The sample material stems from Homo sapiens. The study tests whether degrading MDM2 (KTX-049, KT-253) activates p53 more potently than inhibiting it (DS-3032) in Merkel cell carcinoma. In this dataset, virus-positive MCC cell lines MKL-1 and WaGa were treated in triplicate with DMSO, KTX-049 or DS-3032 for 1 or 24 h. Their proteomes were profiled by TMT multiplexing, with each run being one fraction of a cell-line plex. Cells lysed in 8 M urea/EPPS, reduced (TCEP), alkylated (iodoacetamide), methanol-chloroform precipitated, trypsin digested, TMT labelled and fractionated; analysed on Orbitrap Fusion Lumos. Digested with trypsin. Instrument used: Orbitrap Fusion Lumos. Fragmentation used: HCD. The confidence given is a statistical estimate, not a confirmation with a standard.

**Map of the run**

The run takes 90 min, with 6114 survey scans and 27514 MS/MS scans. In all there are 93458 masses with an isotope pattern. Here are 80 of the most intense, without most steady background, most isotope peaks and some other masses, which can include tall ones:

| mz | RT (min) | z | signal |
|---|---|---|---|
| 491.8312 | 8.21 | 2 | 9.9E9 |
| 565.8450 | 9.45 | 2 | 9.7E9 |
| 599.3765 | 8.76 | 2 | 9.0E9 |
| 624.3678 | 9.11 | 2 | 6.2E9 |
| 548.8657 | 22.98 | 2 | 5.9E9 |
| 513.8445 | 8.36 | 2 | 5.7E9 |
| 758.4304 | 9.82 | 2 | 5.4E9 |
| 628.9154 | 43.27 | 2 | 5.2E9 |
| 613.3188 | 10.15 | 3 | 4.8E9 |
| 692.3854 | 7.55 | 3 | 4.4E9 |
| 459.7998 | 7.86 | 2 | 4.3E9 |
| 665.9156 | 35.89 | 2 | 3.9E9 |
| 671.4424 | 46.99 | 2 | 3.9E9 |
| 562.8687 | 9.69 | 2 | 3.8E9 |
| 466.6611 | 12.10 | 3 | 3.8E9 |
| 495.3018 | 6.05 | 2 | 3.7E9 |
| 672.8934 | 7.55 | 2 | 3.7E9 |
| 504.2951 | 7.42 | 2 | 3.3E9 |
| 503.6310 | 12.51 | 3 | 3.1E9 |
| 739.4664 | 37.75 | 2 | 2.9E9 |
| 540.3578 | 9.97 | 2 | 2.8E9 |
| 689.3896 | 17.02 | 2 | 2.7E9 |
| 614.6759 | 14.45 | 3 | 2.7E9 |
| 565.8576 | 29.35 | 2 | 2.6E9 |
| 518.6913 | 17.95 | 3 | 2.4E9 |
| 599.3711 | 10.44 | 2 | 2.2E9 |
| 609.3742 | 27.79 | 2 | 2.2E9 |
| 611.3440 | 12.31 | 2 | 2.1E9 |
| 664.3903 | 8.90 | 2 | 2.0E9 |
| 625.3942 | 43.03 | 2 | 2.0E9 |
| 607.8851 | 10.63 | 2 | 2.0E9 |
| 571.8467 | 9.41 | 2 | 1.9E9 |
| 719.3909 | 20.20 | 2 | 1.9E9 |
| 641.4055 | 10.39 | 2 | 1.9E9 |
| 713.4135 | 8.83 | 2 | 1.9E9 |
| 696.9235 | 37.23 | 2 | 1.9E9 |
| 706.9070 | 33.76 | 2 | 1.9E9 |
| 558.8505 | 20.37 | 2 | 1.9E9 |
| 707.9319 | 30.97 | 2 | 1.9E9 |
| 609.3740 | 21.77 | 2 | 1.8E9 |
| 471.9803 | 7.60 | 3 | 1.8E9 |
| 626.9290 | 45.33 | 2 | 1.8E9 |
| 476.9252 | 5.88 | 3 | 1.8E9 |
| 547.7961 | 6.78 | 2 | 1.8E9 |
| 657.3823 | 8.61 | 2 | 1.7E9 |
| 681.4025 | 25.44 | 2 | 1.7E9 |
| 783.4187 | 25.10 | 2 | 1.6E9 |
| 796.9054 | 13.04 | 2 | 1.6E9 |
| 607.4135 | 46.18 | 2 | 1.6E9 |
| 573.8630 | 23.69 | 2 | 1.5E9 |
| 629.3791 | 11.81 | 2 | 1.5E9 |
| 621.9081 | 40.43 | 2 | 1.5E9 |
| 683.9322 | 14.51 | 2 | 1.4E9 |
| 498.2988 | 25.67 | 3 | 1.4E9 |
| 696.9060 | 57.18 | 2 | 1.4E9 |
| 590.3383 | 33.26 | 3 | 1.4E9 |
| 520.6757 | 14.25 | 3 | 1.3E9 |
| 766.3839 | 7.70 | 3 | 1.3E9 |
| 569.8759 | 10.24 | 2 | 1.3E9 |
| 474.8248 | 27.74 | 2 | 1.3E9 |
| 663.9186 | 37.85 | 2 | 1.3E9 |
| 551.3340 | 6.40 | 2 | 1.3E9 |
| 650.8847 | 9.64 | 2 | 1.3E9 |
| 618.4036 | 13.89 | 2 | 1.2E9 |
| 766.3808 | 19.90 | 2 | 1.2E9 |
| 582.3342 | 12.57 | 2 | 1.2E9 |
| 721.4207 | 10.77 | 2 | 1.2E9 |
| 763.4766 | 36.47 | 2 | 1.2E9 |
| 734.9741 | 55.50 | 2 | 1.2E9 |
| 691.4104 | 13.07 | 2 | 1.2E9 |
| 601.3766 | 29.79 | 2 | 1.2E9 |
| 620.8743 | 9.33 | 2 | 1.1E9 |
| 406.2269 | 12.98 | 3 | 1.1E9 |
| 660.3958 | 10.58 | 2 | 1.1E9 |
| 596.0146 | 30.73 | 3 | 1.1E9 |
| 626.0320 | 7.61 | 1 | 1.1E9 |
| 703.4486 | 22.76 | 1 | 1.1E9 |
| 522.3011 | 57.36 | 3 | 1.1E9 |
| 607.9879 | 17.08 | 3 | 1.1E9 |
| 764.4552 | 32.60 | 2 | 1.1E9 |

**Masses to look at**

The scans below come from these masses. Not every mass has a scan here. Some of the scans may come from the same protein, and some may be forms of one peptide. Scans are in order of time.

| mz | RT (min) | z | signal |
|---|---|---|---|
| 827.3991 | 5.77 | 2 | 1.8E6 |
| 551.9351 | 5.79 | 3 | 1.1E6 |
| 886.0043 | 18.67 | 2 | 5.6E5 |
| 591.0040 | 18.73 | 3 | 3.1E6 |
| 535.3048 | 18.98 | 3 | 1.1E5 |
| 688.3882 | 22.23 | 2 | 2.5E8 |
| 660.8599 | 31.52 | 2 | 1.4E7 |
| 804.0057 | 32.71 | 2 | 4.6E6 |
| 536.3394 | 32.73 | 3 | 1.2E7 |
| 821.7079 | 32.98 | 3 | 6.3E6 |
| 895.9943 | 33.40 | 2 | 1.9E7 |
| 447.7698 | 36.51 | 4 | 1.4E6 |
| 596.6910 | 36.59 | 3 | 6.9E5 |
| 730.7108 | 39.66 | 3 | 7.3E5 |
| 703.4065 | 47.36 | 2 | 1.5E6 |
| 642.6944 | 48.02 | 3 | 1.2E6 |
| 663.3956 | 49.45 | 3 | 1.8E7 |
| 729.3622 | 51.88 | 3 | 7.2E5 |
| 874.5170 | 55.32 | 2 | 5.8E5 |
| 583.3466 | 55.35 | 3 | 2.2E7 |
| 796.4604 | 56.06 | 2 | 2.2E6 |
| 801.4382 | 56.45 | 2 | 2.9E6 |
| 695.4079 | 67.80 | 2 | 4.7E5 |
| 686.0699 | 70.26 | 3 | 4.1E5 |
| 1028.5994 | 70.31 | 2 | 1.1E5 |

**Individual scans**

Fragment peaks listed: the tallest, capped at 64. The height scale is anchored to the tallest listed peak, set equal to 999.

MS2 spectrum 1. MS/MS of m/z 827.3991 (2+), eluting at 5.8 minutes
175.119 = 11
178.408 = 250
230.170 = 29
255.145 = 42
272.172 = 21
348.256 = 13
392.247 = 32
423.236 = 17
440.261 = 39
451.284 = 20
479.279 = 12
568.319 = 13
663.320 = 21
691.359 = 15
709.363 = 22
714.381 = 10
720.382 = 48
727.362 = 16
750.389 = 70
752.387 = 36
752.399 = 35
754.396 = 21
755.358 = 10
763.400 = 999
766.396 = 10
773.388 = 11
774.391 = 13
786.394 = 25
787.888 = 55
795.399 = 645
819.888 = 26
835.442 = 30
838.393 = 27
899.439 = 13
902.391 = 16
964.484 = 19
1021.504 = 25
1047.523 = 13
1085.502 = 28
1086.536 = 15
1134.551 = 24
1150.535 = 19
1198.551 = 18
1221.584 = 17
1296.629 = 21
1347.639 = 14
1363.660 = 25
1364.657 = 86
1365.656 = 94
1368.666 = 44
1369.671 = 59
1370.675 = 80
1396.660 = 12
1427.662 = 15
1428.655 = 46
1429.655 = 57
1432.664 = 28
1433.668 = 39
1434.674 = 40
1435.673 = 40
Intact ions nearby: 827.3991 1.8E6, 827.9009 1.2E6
Hits:
#1 (tmtpro)-SSM(ox)EM(ox)PSQPAPR (90%)
Peak labels: 795.399 = prec-CH4SO^2; 255.145 = y2-NH3; 440.261 = y4; 752.399 = y7; 392.247 = b1; 835.442 = y8-CH4SO; 838.393 = b5-CH4SO; 272.172 = y2; 451.284 = a2; 964.484 = y9-CH4SO; 1150.535 = b8-CH4SO; 1198.551 = y11-CH4SO; 423.236 = y4-NH3; 727.362 = a4; 902.391 = b5; 691.359 = b4-CH4SO; 568.319 = y5; 899.439 = y8; 479.279 = b2; 175.119 = y1; 755.358 = b4

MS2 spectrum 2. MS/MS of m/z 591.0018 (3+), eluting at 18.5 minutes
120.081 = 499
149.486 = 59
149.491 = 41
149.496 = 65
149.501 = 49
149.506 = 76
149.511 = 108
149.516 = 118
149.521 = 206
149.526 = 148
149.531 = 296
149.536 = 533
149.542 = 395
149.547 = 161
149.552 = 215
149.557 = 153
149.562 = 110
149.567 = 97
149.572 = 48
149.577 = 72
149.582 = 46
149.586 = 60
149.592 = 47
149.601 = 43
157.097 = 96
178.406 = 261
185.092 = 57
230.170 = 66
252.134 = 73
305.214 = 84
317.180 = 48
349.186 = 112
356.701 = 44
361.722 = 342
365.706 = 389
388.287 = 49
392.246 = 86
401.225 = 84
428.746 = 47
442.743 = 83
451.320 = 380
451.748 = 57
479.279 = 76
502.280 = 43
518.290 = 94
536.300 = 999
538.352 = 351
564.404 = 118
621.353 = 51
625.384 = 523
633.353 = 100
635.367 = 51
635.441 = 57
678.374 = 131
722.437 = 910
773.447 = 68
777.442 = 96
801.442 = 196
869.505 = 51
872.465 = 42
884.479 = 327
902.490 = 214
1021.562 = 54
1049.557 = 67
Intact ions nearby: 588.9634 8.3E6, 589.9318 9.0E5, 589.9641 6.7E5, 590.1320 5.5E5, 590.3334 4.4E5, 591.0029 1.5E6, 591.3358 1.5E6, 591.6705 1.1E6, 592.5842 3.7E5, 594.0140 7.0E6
Hits:
#1 (tmtpro)-SSGPPATFPSSK(tmtpro) (99%)
Peak labels: 536.300 = b3; 722.437 = y4; 625.384 = y3; 120.081 = immonium F; 451.320 = y1; 538.352 = y2; 361.722 = y4^2; 884.479 = b7-H2O; 902.490 = b7; 801.442 = b6; 633.353 = b4; 157.097 = int(PS-CO); 518.290 = b3-H2O; 392.246 = b1; 305.214 = cleaved tag; 479.279 = b2; 252.134 = int(GPP); 773.447 = a6; 1049.557 = b8; 185.092 = int(PS); 1021.562 = a8; 869.505 = y5
Further peaks fit a co-eluting peptide: (tmtpro)-NTTGVTEEALK(tmtpro), 3+, precursor 591.01. Ions: 564.404 = y2; 621.353 = b3; 635.441 = y3; 678.374 = b4; 777.442 = b5

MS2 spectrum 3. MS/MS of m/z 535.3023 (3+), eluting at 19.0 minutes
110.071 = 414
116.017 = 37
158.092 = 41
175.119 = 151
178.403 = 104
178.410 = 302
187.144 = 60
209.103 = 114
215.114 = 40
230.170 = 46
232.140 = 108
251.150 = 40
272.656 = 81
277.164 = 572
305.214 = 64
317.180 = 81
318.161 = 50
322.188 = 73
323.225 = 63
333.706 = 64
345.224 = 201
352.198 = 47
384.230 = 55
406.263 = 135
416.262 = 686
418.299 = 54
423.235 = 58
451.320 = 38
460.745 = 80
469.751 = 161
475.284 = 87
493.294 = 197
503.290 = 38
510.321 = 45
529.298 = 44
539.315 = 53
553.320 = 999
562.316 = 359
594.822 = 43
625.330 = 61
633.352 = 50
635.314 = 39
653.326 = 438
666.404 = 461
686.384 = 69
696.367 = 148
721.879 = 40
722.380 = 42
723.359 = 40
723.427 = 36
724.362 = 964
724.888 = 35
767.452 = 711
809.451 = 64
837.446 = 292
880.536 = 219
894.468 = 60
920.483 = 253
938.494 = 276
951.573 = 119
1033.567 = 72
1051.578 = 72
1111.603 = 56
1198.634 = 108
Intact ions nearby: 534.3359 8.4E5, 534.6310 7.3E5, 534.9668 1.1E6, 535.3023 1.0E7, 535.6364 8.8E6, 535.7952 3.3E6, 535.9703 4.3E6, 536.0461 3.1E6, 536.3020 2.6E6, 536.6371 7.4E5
Hits:
#1 (tmtpro)-TSC(cam)ALTIHAIGR (99%)
Peak labels: 553.320 = y5; 724.362 = b4; 767.452 = y7; 416.262 = y4; 277.164 = y5^2; 666.404 = y6; 653.326 = b3; 110.071 = immonium H; 837.446 = b5; 938.494 = b6; 920.483 = b6-H2O; 880.536 = y8; 345.224 = y3; 493.294 = b2; 175.119 = y1; 696.367 = a4; 406.263 = b1; 951.573 = y9; 209.103 = int(HA); 232.140 = y2; 1198.634 = y11; 475.284 = b2-H2O; 322.188 = int(IHA); 1051.578 = b7; 1033.567 = b7-H2O; 809.451 = a5; 305.214 = cleaved tag; 333.706 = y6^2; 625.330 = a3; 423.235 = int(TIHA); 1111.603 = y10; 384.230 = y7^2; 352.198 = int(TIH); 529.298 = prec-H2O^3; 594.822 = b8^2; 158.092 = y1-NH3; 251.150 = int(IH); 215.114 = y2-NH3; 635.314 = b3-H2O

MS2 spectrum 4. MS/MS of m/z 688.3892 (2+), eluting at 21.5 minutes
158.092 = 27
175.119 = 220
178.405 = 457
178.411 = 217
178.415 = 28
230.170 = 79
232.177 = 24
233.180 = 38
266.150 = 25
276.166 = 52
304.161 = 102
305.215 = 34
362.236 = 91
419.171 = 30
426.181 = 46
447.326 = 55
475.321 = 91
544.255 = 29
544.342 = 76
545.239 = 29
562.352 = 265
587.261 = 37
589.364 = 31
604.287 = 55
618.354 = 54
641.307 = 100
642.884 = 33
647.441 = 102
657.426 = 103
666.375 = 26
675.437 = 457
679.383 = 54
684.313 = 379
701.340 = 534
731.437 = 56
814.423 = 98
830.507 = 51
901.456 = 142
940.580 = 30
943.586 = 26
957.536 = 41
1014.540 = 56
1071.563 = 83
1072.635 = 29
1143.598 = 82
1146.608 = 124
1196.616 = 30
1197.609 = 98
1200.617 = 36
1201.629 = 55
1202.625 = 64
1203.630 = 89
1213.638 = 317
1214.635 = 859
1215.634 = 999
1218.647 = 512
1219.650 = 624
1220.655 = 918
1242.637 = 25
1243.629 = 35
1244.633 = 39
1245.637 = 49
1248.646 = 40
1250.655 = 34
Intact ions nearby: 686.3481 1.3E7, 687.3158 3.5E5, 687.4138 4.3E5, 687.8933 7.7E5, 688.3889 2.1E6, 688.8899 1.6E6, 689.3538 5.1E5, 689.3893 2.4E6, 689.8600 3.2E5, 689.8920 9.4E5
Hits:
#1 (tmtpro)-GLSLPPAC(cam)TR (99%)
Peak labels: 701.340 = y6; 675.437 = b4; 684.313 = y6-NH3; 562.352 = b3; 175.119 = y1; 901.456 = y8; 657.426 = b4-H2O; 647.441 = a4; 814.423 = y7; 475.321 = b2; 362.236 = b1; 544.342 = b3-H2O; 1014.540 = y9; 447.326 = a2; 604.287 = y5; 679.383 = prec-H2O^2; 276.166 = y2; 426.181 = int(PPAC(cam)); 587.261 = y5-NH3; 305.215 = cleaved tag; 940.580 = b7; 419.171 = y3-NH3; 158.092 = y1-NH3; 266.150 = int(PPA)

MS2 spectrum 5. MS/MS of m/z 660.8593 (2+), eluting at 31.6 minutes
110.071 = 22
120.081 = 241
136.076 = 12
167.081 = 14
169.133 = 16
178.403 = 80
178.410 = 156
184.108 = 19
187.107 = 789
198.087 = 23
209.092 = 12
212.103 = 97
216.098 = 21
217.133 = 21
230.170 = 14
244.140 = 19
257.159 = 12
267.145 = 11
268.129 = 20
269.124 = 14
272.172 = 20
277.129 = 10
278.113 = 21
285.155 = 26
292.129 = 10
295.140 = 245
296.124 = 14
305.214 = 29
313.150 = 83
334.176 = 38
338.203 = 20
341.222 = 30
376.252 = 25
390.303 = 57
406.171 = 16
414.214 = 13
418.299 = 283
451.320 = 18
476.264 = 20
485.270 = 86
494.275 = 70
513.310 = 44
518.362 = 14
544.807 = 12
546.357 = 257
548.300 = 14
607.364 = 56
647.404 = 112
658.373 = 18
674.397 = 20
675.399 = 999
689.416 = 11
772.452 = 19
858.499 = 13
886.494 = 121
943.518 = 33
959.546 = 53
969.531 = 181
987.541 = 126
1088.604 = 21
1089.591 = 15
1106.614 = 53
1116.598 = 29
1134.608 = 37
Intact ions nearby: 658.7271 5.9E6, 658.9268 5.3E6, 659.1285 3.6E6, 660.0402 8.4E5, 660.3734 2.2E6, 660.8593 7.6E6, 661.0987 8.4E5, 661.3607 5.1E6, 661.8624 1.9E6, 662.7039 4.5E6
Hits:
#1 (tmtpro)-IQEPNTFPA (99%)
Peak labels: 675.399 = b3; 187.107 = y2; 418.299 = b1; 546.357 = b2; 295.140 = int(PNT-H2O); 120.081 = immonium F; 969.531 = b6-H2O; 987.541 = b6; 886.494 = b5; 647.404 = a3; 212.103 = int(PN); 313.150 = int(PNT); 390.303 = a1; 959.546 = a6; 1106.614 = a7; 334.176 = y3; 1134.608 = b7; 305.214 = cleaved tag; 1116.598 = b7-H2O; 198.087 = int(NT-H2O); 216.098 = int(NT); 772.452 = b4; 184.108 = int(PN-CO); 658.373 = b3-NH3; 518.362 = a2; 858.499 = a5

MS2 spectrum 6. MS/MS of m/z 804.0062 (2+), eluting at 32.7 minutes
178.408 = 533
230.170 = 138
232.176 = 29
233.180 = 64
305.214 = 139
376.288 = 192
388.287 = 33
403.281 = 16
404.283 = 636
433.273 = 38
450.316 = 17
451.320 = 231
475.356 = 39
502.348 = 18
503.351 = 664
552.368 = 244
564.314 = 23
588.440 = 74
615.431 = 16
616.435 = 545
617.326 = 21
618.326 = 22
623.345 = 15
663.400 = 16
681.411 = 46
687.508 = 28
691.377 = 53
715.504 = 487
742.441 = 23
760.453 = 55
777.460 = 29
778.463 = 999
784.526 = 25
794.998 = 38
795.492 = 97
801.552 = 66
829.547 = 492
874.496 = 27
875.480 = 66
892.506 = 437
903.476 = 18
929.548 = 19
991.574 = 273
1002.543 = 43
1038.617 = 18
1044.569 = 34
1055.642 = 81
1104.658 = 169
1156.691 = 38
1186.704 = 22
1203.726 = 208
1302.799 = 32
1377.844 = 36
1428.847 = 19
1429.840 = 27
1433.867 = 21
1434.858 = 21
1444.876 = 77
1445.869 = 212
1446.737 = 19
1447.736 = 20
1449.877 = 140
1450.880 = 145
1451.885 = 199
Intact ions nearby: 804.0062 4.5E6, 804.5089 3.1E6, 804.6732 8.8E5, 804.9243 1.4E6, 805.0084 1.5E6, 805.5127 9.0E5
Hits:
#1 (tmtpro)-VVIVNPETK(tmtpro) (99%)
Peak labels: 778.463 = y4; 503.351 = b2; 404.283 = b1; 616.435 = b3; 829.547 = b5; 715.504 = b4; 892.506 = y5; 991.574 = y6; 552.368 = y2; 451.320 = y1; 1203.726 = y8; 376.288 = a1; 1104.658 = y7; 305.214 = cleaved tag; 795.492 = prec-NH3^2; 1055.642 = b7; 588.440 = a3; 875.480 = y5-NH3; 801.552 = a5; 760.453 = y4-H2O; 681.411 = y3; 475.356 = a2; 1156.691 = b8; 794.998 = prec-H2O^2; 687.508 = a4; 874.496 = y5-H2O; 1186.704 = y8-NH3; 1038.617 = b7-NH3; 663.400 = y3-H2O

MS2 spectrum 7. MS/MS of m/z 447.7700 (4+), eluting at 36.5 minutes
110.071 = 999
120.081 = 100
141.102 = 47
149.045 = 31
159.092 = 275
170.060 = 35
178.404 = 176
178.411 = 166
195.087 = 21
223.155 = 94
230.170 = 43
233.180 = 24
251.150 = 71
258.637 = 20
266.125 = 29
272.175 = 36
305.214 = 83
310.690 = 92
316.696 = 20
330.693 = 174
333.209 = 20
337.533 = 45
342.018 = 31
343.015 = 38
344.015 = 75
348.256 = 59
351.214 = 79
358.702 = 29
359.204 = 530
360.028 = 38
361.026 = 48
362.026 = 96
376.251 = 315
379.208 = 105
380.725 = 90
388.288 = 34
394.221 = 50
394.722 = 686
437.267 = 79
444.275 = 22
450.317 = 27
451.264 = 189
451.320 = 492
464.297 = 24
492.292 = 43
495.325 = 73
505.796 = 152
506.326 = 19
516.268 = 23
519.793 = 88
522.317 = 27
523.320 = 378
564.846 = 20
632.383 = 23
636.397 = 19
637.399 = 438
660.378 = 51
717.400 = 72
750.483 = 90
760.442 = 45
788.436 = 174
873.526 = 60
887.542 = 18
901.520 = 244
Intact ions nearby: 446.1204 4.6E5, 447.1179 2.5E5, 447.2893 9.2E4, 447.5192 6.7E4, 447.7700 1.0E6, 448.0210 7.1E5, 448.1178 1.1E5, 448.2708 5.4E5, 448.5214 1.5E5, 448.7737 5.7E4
Hits:
#1 (tmtpro)-AFHGALHLWK(tmtpro) (99%)
Peak labels: 110.071 = immonium H; 394.722 = b5^2; 359.204 = b4^2; 451.320 = y1; 637.399 = y2; 523.320 = b2; 376.251 = b1; 159.092 = immonium W; 901.520 = b6; 451.264 = b6^2; 788.436 = b5; 330.693 = b3^2; 379.208 = int(HGAL); 120.081 = immonium F; 223.155 = int(LH-CO); 310.690 = y2-NH3^2; 750.483 = y3; 519.793 = b7^2; 305.214 = cleaved tag; 495.325 = a2; 717.400 = b4; 251.150 = int(LH); 873.526 = a6; 348.256 = a1; 660.378 = b3; 760.442 = a5; 266.125 = int(HGA); 632.383 = a3; 444.275 = y4^2; 195.087 = int(HG); 564.846 = y7^2; 887.542 = y4

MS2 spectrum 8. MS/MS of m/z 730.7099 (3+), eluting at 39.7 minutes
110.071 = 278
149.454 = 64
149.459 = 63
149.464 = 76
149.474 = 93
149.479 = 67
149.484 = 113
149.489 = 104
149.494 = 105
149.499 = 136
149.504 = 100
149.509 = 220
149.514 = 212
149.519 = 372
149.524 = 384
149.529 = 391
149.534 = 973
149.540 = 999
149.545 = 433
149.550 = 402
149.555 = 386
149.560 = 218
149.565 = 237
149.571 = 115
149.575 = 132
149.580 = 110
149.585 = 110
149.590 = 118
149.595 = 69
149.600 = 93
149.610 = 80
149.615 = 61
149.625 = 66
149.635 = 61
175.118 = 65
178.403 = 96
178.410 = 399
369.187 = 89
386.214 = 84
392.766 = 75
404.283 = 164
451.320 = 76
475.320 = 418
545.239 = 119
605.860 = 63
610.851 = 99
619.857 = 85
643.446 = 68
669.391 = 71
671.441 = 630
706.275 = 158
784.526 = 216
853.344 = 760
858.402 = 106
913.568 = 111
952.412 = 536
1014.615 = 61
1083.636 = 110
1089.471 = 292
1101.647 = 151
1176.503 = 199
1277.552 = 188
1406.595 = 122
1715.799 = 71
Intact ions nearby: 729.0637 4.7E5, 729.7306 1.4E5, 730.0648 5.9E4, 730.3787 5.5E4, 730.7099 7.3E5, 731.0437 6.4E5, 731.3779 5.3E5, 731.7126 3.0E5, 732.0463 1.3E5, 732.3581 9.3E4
Hits:
#1 (tmtpro)-VAPVLETSHVFC(cam)C(cam)PNR (99%)
Peak labels: 853.344 = y6; 671.441 = b4; 952.412 = y7; 475.320 = b2; 1089.471 = y8; 110.071 = immonium H; 784.526 = b5; 1176.503 = y9; 1277.552 = y10; 404.283 = b1; 706.275 = y5; 1101.647 = b8; 1406.595 = y11; 545.239 = y8^2; 913.568 = b6; 1083.636 = b8-H2O; 858.402 = y14^2; 610.851 = b9-H2O^2; 369.187 = y3-NH3; 619.857 = b9^2; 386.214 = y3; 1715.799 = y14; 669.391 = b10^2; 643.446 = a4; 175.118 = y1; 1014.615 = b7

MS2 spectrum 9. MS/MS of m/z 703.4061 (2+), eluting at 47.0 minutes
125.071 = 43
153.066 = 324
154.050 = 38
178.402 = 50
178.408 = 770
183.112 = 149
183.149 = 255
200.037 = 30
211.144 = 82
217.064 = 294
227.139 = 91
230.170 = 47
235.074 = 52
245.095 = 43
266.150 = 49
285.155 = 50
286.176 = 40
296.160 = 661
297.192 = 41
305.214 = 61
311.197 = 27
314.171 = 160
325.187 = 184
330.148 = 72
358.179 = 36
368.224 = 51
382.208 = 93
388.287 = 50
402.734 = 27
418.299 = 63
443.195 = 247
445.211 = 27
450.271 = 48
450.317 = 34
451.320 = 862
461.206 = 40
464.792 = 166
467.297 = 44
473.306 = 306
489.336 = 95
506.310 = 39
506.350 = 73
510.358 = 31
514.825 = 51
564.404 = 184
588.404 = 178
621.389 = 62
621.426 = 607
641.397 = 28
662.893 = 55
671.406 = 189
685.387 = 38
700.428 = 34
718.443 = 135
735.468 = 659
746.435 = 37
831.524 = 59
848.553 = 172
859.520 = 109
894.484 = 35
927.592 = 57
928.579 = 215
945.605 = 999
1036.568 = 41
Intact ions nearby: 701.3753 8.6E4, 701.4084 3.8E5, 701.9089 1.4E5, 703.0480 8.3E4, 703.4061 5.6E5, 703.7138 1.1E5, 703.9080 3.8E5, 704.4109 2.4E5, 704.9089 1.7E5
Hits:
#1 (ac)-ALSM(ox)PLNGLK(tmtpro) (99%)
Peak labels: 945.605 = y6; 451.320 = y1; 296.160 = b3-H2O; 735.468 = y4; 621.426 = y3; 473.306 = y6^2; 217.064 = int(SM(ox)-H2O); 183.149 = int(PL-CO); 443.195 = b4-H2O; 928.579 = y6-NH3; 671.406 = prec-CH4SO^2; 325.187 = int(PLN); 564.404 = y2; 848.553 = y5; 464.792 = y6-NH3^2; 314.171 = b3; 718.443 = y4-NH3; 382.208 = int(PLNG); 227.139 = b2; 211.144 = int(PL); 305.214 = cleaved tag; 831.524 = y5-NH3; 235.074 = int(SM(ox)); 285.155 = int(LNG); 245.095 = int(M(ox)P); 286.176 = a3; 461.206 = b4; 358.179 = int(M(ox)PL); 445.211 = int(LSM(ox)P)

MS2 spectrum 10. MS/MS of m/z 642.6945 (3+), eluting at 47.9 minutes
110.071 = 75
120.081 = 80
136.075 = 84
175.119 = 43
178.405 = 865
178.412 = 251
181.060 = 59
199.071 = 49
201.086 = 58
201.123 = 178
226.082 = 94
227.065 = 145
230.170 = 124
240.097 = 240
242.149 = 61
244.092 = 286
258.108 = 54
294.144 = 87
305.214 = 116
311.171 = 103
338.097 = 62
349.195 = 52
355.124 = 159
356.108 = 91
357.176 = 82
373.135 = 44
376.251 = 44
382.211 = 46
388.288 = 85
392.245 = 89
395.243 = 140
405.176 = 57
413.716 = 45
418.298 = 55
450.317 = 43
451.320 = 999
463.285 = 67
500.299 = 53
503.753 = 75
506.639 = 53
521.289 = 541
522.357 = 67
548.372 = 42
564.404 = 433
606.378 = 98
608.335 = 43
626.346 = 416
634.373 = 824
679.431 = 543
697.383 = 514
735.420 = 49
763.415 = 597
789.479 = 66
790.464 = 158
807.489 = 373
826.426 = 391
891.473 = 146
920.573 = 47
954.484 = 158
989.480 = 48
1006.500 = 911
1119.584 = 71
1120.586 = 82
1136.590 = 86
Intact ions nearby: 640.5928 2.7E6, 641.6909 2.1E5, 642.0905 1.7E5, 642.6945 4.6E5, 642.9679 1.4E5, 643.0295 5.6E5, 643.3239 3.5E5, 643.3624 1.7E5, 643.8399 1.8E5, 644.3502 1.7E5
Hits:
#1 (tmtpro)-SEIEQDIQDLK(tmtpro) (99%)
Peak labels: 451.320 = y1; 1006.500 = b6; 634.373 = b3; 763.415 = b4; 679.431 = y3; 521.289 = b2; 564.404 = y2; 807.489 = y4; 244.092 = int(QD); 240.097 = int(EQ-H2O); 355.124 = int(EQD-H2O); 790.464 = y4-NH3; 891.473 = b5; 395.243 = y4-H2O^2; 305.214 = cleaved tag; 606.378 = a3; 392.245 = b1; 1120.586 = b7 M+1; 357.176 = int(QDI); 1119.584 = b7; 789.479 = y4-H2O; 242.149 = int(IQ); 258.108 = int(EQ); 735.420 = a4; 989.480 = b6-NH3; 920.573 = y5; 373.135 = int(EQD)

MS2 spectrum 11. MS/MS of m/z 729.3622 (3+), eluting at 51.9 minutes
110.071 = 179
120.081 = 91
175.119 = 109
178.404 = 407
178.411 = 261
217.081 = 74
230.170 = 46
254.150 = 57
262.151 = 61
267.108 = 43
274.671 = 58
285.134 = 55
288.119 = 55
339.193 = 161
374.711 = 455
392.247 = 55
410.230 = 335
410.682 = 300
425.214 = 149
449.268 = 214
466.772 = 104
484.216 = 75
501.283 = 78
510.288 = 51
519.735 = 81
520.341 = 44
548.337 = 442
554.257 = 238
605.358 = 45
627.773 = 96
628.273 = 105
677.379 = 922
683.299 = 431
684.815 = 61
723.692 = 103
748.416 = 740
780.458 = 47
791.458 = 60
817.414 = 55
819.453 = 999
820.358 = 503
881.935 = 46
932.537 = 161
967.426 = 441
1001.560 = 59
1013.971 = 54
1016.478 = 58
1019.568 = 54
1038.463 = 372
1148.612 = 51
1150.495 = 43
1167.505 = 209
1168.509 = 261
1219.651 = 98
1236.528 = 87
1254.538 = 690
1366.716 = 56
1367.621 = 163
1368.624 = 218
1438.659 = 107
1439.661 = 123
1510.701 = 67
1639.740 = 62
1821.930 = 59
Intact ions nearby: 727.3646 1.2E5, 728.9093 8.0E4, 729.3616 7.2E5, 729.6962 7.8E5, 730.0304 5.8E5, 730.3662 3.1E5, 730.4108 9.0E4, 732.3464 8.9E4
Hits:
#1 (tmtpro)-SGVEAALSEAFHEEYSR (99%)
Peak labels: 819.453 = b6; 677.379 = b4; 748.416 = b5; 1254.538 = y10; 820.358 = y6; 548.337 = b3; 967.426 = y7; 683.299 = y5; 1038.463 = y8; 410.682 = y6^2; 1168.509 = y9 M+1; 554.257 = y4; 1368.624 = y11 M+1; 449.268 = b2; 1167.505 = y9; 110.071 = immonium H; 1367.621 = y11; 932.537 = b7; 425.214 = y3; 1439.661 = y12 M+1; 175.119 = y1; 1438.659 = y12; 628.273 = y10^2 M+1; 723.692 = prec-NH3^3; 1219.651 = b10; 627.773 = y10^2; 120.081 = immonium F; 1236.528 = y10-H2O; 519.735 = y8^2; 484.216 = y7^2; 217.081 = int(SE); 262.151 = y2; 791.458 = a6; 1001.560 = b8-H2O; 1366.716 = b11; 285.134 = int(FH); 392.247 = b1; 288.119 = int(SEA); 1019.568 = b8; 1148.612 = b9; 520.341 = a3; 267.108 = int(HE)

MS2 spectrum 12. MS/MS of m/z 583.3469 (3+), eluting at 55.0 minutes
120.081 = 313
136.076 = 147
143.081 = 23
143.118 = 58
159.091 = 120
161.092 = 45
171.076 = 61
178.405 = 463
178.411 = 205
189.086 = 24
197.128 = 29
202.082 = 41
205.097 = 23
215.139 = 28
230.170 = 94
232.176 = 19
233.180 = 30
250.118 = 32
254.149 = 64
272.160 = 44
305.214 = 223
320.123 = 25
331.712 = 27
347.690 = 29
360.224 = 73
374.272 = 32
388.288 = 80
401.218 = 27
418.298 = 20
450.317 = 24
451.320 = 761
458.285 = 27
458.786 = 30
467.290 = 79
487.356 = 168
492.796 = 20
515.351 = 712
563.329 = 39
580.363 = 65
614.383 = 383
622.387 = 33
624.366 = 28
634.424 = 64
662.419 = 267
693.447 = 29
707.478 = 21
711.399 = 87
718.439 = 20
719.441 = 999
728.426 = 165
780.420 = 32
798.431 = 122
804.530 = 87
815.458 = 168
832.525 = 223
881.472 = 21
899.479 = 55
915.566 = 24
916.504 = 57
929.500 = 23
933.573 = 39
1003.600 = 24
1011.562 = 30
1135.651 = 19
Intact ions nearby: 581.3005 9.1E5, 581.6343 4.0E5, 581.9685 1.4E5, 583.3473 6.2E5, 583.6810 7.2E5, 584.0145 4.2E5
Hits:
#1 (tmtpro)-PIFGLTSNYK(tmtpro) (99%)
Peak labels: 719.441 = b4; 451.320 = y1; 515.351 = b2; 614.383 = y2; 120.081 = immonium F; 662.419 = b3; 305.214 = cleaved tag; 832.525 = b5; 487.356 = a2; 815.458 = y4; 728.426 = y3; 136.076 = immonium Y; 798.431 = y4-NH3; 711.399 = y3-NH3; 804.530 = a5; 254.149 = int(GLT-H2O); 634.424 = a3; 171.076 = int(TS-H2O); 916.504 = y5; 899.479 = y5-NH3; 161.092 = int(TS-CO); 272.160 = int(GLT); 202.082 = int(SN); 933.573 = b6; 374.272 = a1; 197.128 = int(LT-H2O); 215.139 = int(LT); 915.566 = b6-H2O; 189.086 = int(TS); 205.097 = int(FG)

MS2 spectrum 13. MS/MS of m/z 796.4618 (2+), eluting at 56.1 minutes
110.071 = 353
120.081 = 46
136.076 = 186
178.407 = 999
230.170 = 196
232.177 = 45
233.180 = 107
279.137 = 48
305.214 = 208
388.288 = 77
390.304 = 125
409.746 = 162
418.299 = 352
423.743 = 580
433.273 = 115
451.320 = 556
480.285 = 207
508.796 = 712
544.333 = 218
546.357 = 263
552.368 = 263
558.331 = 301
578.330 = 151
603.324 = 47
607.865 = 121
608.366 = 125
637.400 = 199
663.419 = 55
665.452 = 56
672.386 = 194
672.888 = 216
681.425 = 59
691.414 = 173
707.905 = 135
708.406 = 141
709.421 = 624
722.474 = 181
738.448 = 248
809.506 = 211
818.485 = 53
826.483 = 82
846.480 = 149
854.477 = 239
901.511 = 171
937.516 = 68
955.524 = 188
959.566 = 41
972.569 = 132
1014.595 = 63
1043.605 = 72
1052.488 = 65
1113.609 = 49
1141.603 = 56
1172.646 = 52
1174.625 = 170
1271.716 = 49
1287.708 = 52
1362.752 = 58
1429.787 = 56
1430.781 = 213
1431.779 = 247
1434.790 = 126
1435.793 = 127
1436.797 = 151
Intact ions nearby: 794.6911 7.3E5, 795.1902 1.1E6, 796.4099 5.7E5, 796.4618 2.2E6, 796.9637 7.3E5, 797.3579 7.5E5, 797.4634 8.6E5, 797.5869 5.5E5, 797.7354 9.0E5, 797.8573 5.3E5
Hits:
#1 (tmtpro)-IC(cam)LYTWK(tmtpro) (99%)
Peak labels: 451.320 = y1; 418.299 = b1; 738.448 = y3; 854.477 = b4; 305.214 = cleaved tag; 637.400 = y2; 955.524 = b5; 136.076 = immonium Y; 691.414 = b3; 901.511 = y4; 1174.625 = y6; 578.330 = b2; 390.304 = a1; 826.483 = a4; 937.516 = b5-H2O; 1014.595 = y5; 1141.603 = b6; 663.419 = a3; 1113.609 = a6
Further peaks fit a co-eluting peptide: (tmtpro)-QLYHLGVVEAYSGLTK(tmtpro), 3+, precursor 796.12. Ions: 546.357 = b2; 552.368 = y2; 665.452 = y3; 709.421 = b3; 722.474 = y4; 809.506 = y5; 846.480 = b4; 959.566 = b5; 972.569 = y6; 1043.605 = y7; 1172.646 = y8; 1271.716 = y9

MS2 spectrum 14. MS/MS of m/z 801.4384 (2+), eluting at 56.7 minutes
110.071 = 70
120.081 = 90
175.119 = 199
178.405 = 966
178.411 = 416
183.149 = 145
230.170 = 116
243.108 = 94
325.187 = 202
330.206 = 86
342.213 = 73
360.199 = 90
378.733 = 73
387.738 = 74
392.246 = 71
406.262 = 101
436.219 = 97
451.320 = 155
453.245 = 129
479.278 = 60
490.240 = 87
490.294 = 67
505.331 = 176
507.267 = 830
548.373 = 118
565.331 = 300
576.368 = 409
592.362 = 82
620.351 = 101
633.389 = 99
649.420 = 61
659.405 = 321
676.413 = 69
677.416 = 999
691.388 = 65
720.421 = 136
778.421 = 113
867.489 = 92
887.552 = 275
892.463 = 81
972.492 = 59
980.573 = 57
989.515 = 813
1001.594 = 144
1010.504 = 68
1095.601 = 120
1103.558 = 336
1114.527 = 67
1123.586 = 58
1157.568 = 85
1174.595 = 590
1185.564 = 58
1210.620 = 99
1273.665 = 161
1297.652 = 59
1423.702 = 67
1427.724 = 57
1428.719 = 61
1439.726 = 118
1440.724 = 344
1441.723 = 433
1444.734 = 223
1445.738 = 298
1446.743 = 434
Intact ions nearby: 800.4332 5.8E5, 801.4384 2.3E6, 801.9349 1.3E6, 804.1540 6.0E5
Hits:
#1 (tmtpro)-SSIQFLDNAFR (99%)
Peak labels: 507.267 = y4; 175.119 = y1; 720.421 = b4; 1095.601 = b7; 1210.620 = y10; 867.489 = b5; 120.081 = immonium F; 490.240 = y4-NH3; 592.362 = b3; 392.246 = b1; 1010.504 = y8; 479.278 = b2; 1123.586 = y9; 980.573 = b6

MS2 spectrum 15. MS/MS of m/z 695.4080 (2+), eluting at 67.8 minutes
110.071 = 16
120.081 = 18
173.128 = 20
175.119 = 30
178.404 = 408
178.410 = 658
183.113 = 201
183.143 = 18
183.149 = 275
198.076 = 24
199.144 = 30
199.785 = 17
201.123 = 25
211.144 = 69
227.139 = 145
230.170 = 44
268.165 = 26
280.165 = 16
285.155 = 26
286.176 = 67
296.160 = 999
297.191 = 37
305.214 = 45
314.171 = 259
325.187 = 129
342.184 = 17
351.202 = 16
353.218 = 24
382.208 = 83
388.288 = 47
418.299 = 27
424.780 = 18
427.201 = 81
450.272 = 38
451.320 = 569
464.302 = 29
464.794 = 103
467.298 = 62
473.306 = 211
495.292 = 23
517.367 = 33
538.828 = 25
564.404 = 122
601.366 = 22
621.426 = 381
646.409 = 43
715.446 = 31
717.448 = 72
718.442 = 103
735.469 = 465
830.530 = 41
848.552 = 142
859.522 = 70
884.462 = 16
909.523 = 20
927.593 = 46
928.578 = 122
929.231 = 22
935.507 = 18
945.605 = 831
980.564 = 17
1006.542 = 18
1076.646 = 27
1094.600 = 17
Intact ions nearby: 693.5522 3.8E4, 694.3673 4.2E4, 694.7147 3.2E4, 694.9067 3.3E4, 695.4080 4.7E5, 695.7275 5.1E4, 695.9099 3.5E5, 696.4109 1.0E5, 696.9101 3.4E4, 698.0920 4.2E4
Compared with scan 9, the neutral mass is about 16.00 Da lighter. Shared peaks include that scan's b3, y1, y2, y3, y4, y5, y6 and y6^2.
Hits:
#1 (ac)-ALSMPLNGLK(tmtpro) (99%)
Peak labels: 296.160 = b3-H2O; 945.605 = y6; 451.320 = y1; 735.469 = y4; 621.426 = y3; 183.149 = int(PL-CO); 314.171 = b3; 473.306 = y6^2; 183.113 = int(LS-H2O); 227.139 = b2; 848.552 = y5; 325.187 = int(PLN); 928.578 = y6-NH3; 564.404 = y2; 718.442 = y4-NH3; 464.794 = y6-NH3^2; 382.208 = int(PLNG); 427.201 = b4-H2O; 211.144 = int(PL); 286.176 = a3; 305.214 = cleaved tag; 199.144 = a2; 1076.646 = y7; 285.155 = int(LNG); 201.123 = int(LS); 538.828 = y7^2; 495.292 = int(PLNGL); 173.128 = int(LS-CO); 424.780 = y5^2; 342.184 = int(MPL)

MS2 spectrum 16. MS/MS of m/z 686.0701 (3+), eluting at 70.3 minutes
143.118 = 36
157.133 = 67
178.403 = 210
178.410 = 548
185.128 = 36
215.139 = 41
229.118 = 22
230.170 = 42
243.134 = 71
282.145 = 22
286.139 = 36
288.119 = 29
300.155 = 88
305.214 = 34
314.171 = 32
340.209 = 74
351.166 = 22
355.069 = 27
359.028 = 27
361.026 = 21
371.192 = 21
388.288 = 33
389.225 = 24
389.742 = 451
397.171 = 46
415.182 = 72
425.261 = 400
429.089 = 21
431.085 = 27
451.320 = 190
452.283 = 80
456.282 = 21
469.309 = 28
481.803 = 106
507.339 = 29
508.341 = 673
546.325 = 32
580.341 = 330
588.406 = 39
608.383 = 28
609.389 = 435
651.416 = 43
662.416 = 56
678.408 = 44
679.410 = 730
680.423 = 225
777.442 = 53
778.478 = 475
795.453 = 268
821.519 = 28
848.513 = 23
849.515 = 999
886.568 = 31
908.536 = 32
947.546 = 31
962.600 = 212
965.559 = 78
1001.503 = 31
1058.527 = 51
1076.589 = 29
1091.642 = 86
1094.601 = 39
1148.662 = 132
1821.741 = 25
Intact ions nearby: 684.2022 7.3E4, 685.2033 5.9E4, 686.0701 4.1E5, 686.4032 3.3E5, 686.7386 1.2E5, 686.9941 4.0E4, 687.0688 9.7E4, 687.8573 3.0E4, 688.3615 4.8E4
Hits:
#1 (tmtpro)-FQVVAIEGLDATGK(tmtpro) (99%)
Peak labels: 849.515 = b5; 679.410 = b3; 508.341 = y2; 778.478 = b4; 609.389 = y3; 580.341 = b2; 795.453 = y5; 680.423 = y4; 962.600 = b6; 451.320 = y1; 1148.662 = b8; 300.155 = int(IEG); 1091.642 = b7; 452.283 = b1; 965.559 = y7; 415.182 = int(EGLD); 243.134 = int(IE); 157.133 = int(AI-CO); 662.416 = y4-H2O; 777.442 = y5-H2O; 651.416 = a3; 215.139 = int(IE-CO); 1094.601 = y8; 185.128 = int(AI); 286.139 = int(GLD); 305.214 = cleaved tag; 314.171 = int(AIE); 908.536 = y6; 947.546 = y7-H2O; 1076.589 = y8-H2O; 288.119 = int(DAT); 821.519 = a5; 389.225 = y5-H2O^2; 229.118 = int(LD); 282.145 = int(IEG-H2O); 371.192 = int(AIEG)

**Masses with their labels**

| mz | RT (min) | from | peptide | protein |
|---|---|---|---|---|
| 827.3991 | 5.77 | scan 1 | (tmtpro)-SSM(ox)EM(ox)PSQPAPR | USP28 (or a close relative) |
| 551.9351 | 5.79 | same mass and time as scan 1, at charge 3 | (tmtpro)-SSM(ox)EM(ox)PSQPAPR | USP28 (or a close relative) |
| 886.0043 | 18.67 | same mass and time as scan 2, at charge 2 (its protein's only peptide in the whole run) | (tmtpro)-SSGPPATFPSSK(tmtpro) | OGDHL (rests on one peptide) |
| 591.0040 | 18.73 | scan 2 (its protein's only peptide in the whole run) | (tmtpro)-SSGPPATFPSSK(tmtpro) | OGDHL (rests on one peptide) |
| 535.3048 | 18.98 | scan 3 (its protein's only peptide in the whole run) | (tmtpro)-TSC(cam)ALTIHAIGR | ECPAS (rests on one peptide) |
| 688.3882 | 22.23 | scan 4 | (tmtpro)-GLSLPPAC(cam)TR | CKMT1A (or a close relative) |
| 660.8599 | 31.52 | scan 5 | (tmtpro)-IQEPNTFPA | GNS |
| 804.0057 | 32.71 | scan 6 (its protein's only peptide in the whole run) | (tmtpro)-VVIVNPETK(tmtpro) | DIP2B (rests on one peptide) |
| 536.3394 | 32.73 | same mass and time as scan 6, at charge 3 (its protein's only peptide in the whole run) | (tmtpro)-VVIVNPETK(tmtpro) | DIP2B (rests on one peptide) |
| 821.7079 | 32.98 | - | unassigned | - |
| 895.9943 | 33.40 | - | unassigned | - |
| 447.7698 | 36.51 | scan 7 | (tmtpro)-AFHGALHLWK(tmtpro) | ELP2 |
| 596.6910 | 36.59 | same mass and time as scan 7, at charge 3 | (tmtpro)-AFHGALHLWK(tmtpro) | ELP2 |
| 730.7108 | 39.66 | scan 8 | (tmtpro)-VAPVLETSHVFC(cam)C(cam)PNR | ELP2 |
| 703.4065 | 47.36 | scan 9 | (ac)-ALSM(ox)PLNGLK(tmtpro) | CLIC4 |
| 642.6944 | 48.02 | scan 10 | (tmtpro)-SEIEQDIQDLK(tmtpro) | USP28 (or a close relative) |
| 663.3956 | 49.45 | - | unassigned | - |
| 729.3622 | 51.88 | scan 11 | (tmtpro)-SGVEAALSEAFHEEYSR | USP28 |
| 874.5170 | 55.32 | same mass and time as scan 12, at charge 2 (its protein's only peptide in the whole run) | (tmtpro)-PIFGLTSNYK(tmtpro) | IWS1 (rests on one peptide) |
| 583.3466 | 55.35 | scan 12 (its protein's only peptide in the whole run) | (tmtpro)-PIFGLTSNYK(tmtpro) | IWS1 (rests on one peptide) |
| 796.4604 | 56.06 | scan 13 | (tmtpro)-IC(cam)LYTWK(tmtpro) | ELP2 |
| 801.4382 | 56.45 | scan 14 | (tmtpro)-SSIQFLDNAFR | GNS |
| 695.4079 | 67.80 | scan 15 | (ac)-ALSMPLNGLK(tmtpro) | CLIC4 |
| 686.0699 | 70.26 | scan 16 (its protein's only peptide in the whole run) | (tmtpro)-FQVVAIEGLDATGK(tmtpro) | CMPK2 (rests on one peptide) |
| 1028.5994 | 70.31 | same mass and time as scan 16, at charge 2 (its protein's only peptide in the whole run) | (tmtpro)-FQVVAIEGLDATGK(tmtpro) | CMPK2 (rests on one peptide) |

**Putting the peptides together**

- Scans 1, 10 and 11: 3 peptides of Isoform 2 of Ubiquitin carboxyl-terminal hydrolase 28 (USP28, Q96RU2-2). These scans cover residues 520-531, 550-560 and 760-776 of its 1045 residues. 2 of the peptides could also come from a close relative.
- Scans 5 and 14: 2 peptides of N-acetylglucosamine-6-sulfatase (GNS, P15586). These scans cover residues 126-134 and 280-290 of its 552 residues.
- Scans 7, 8 and 13: 3 peptides of Elongator complex protein 2 (ELP2, Q6IA86). These scans cover residues 2-17, 360-369 and 749-755 of its 826 residues.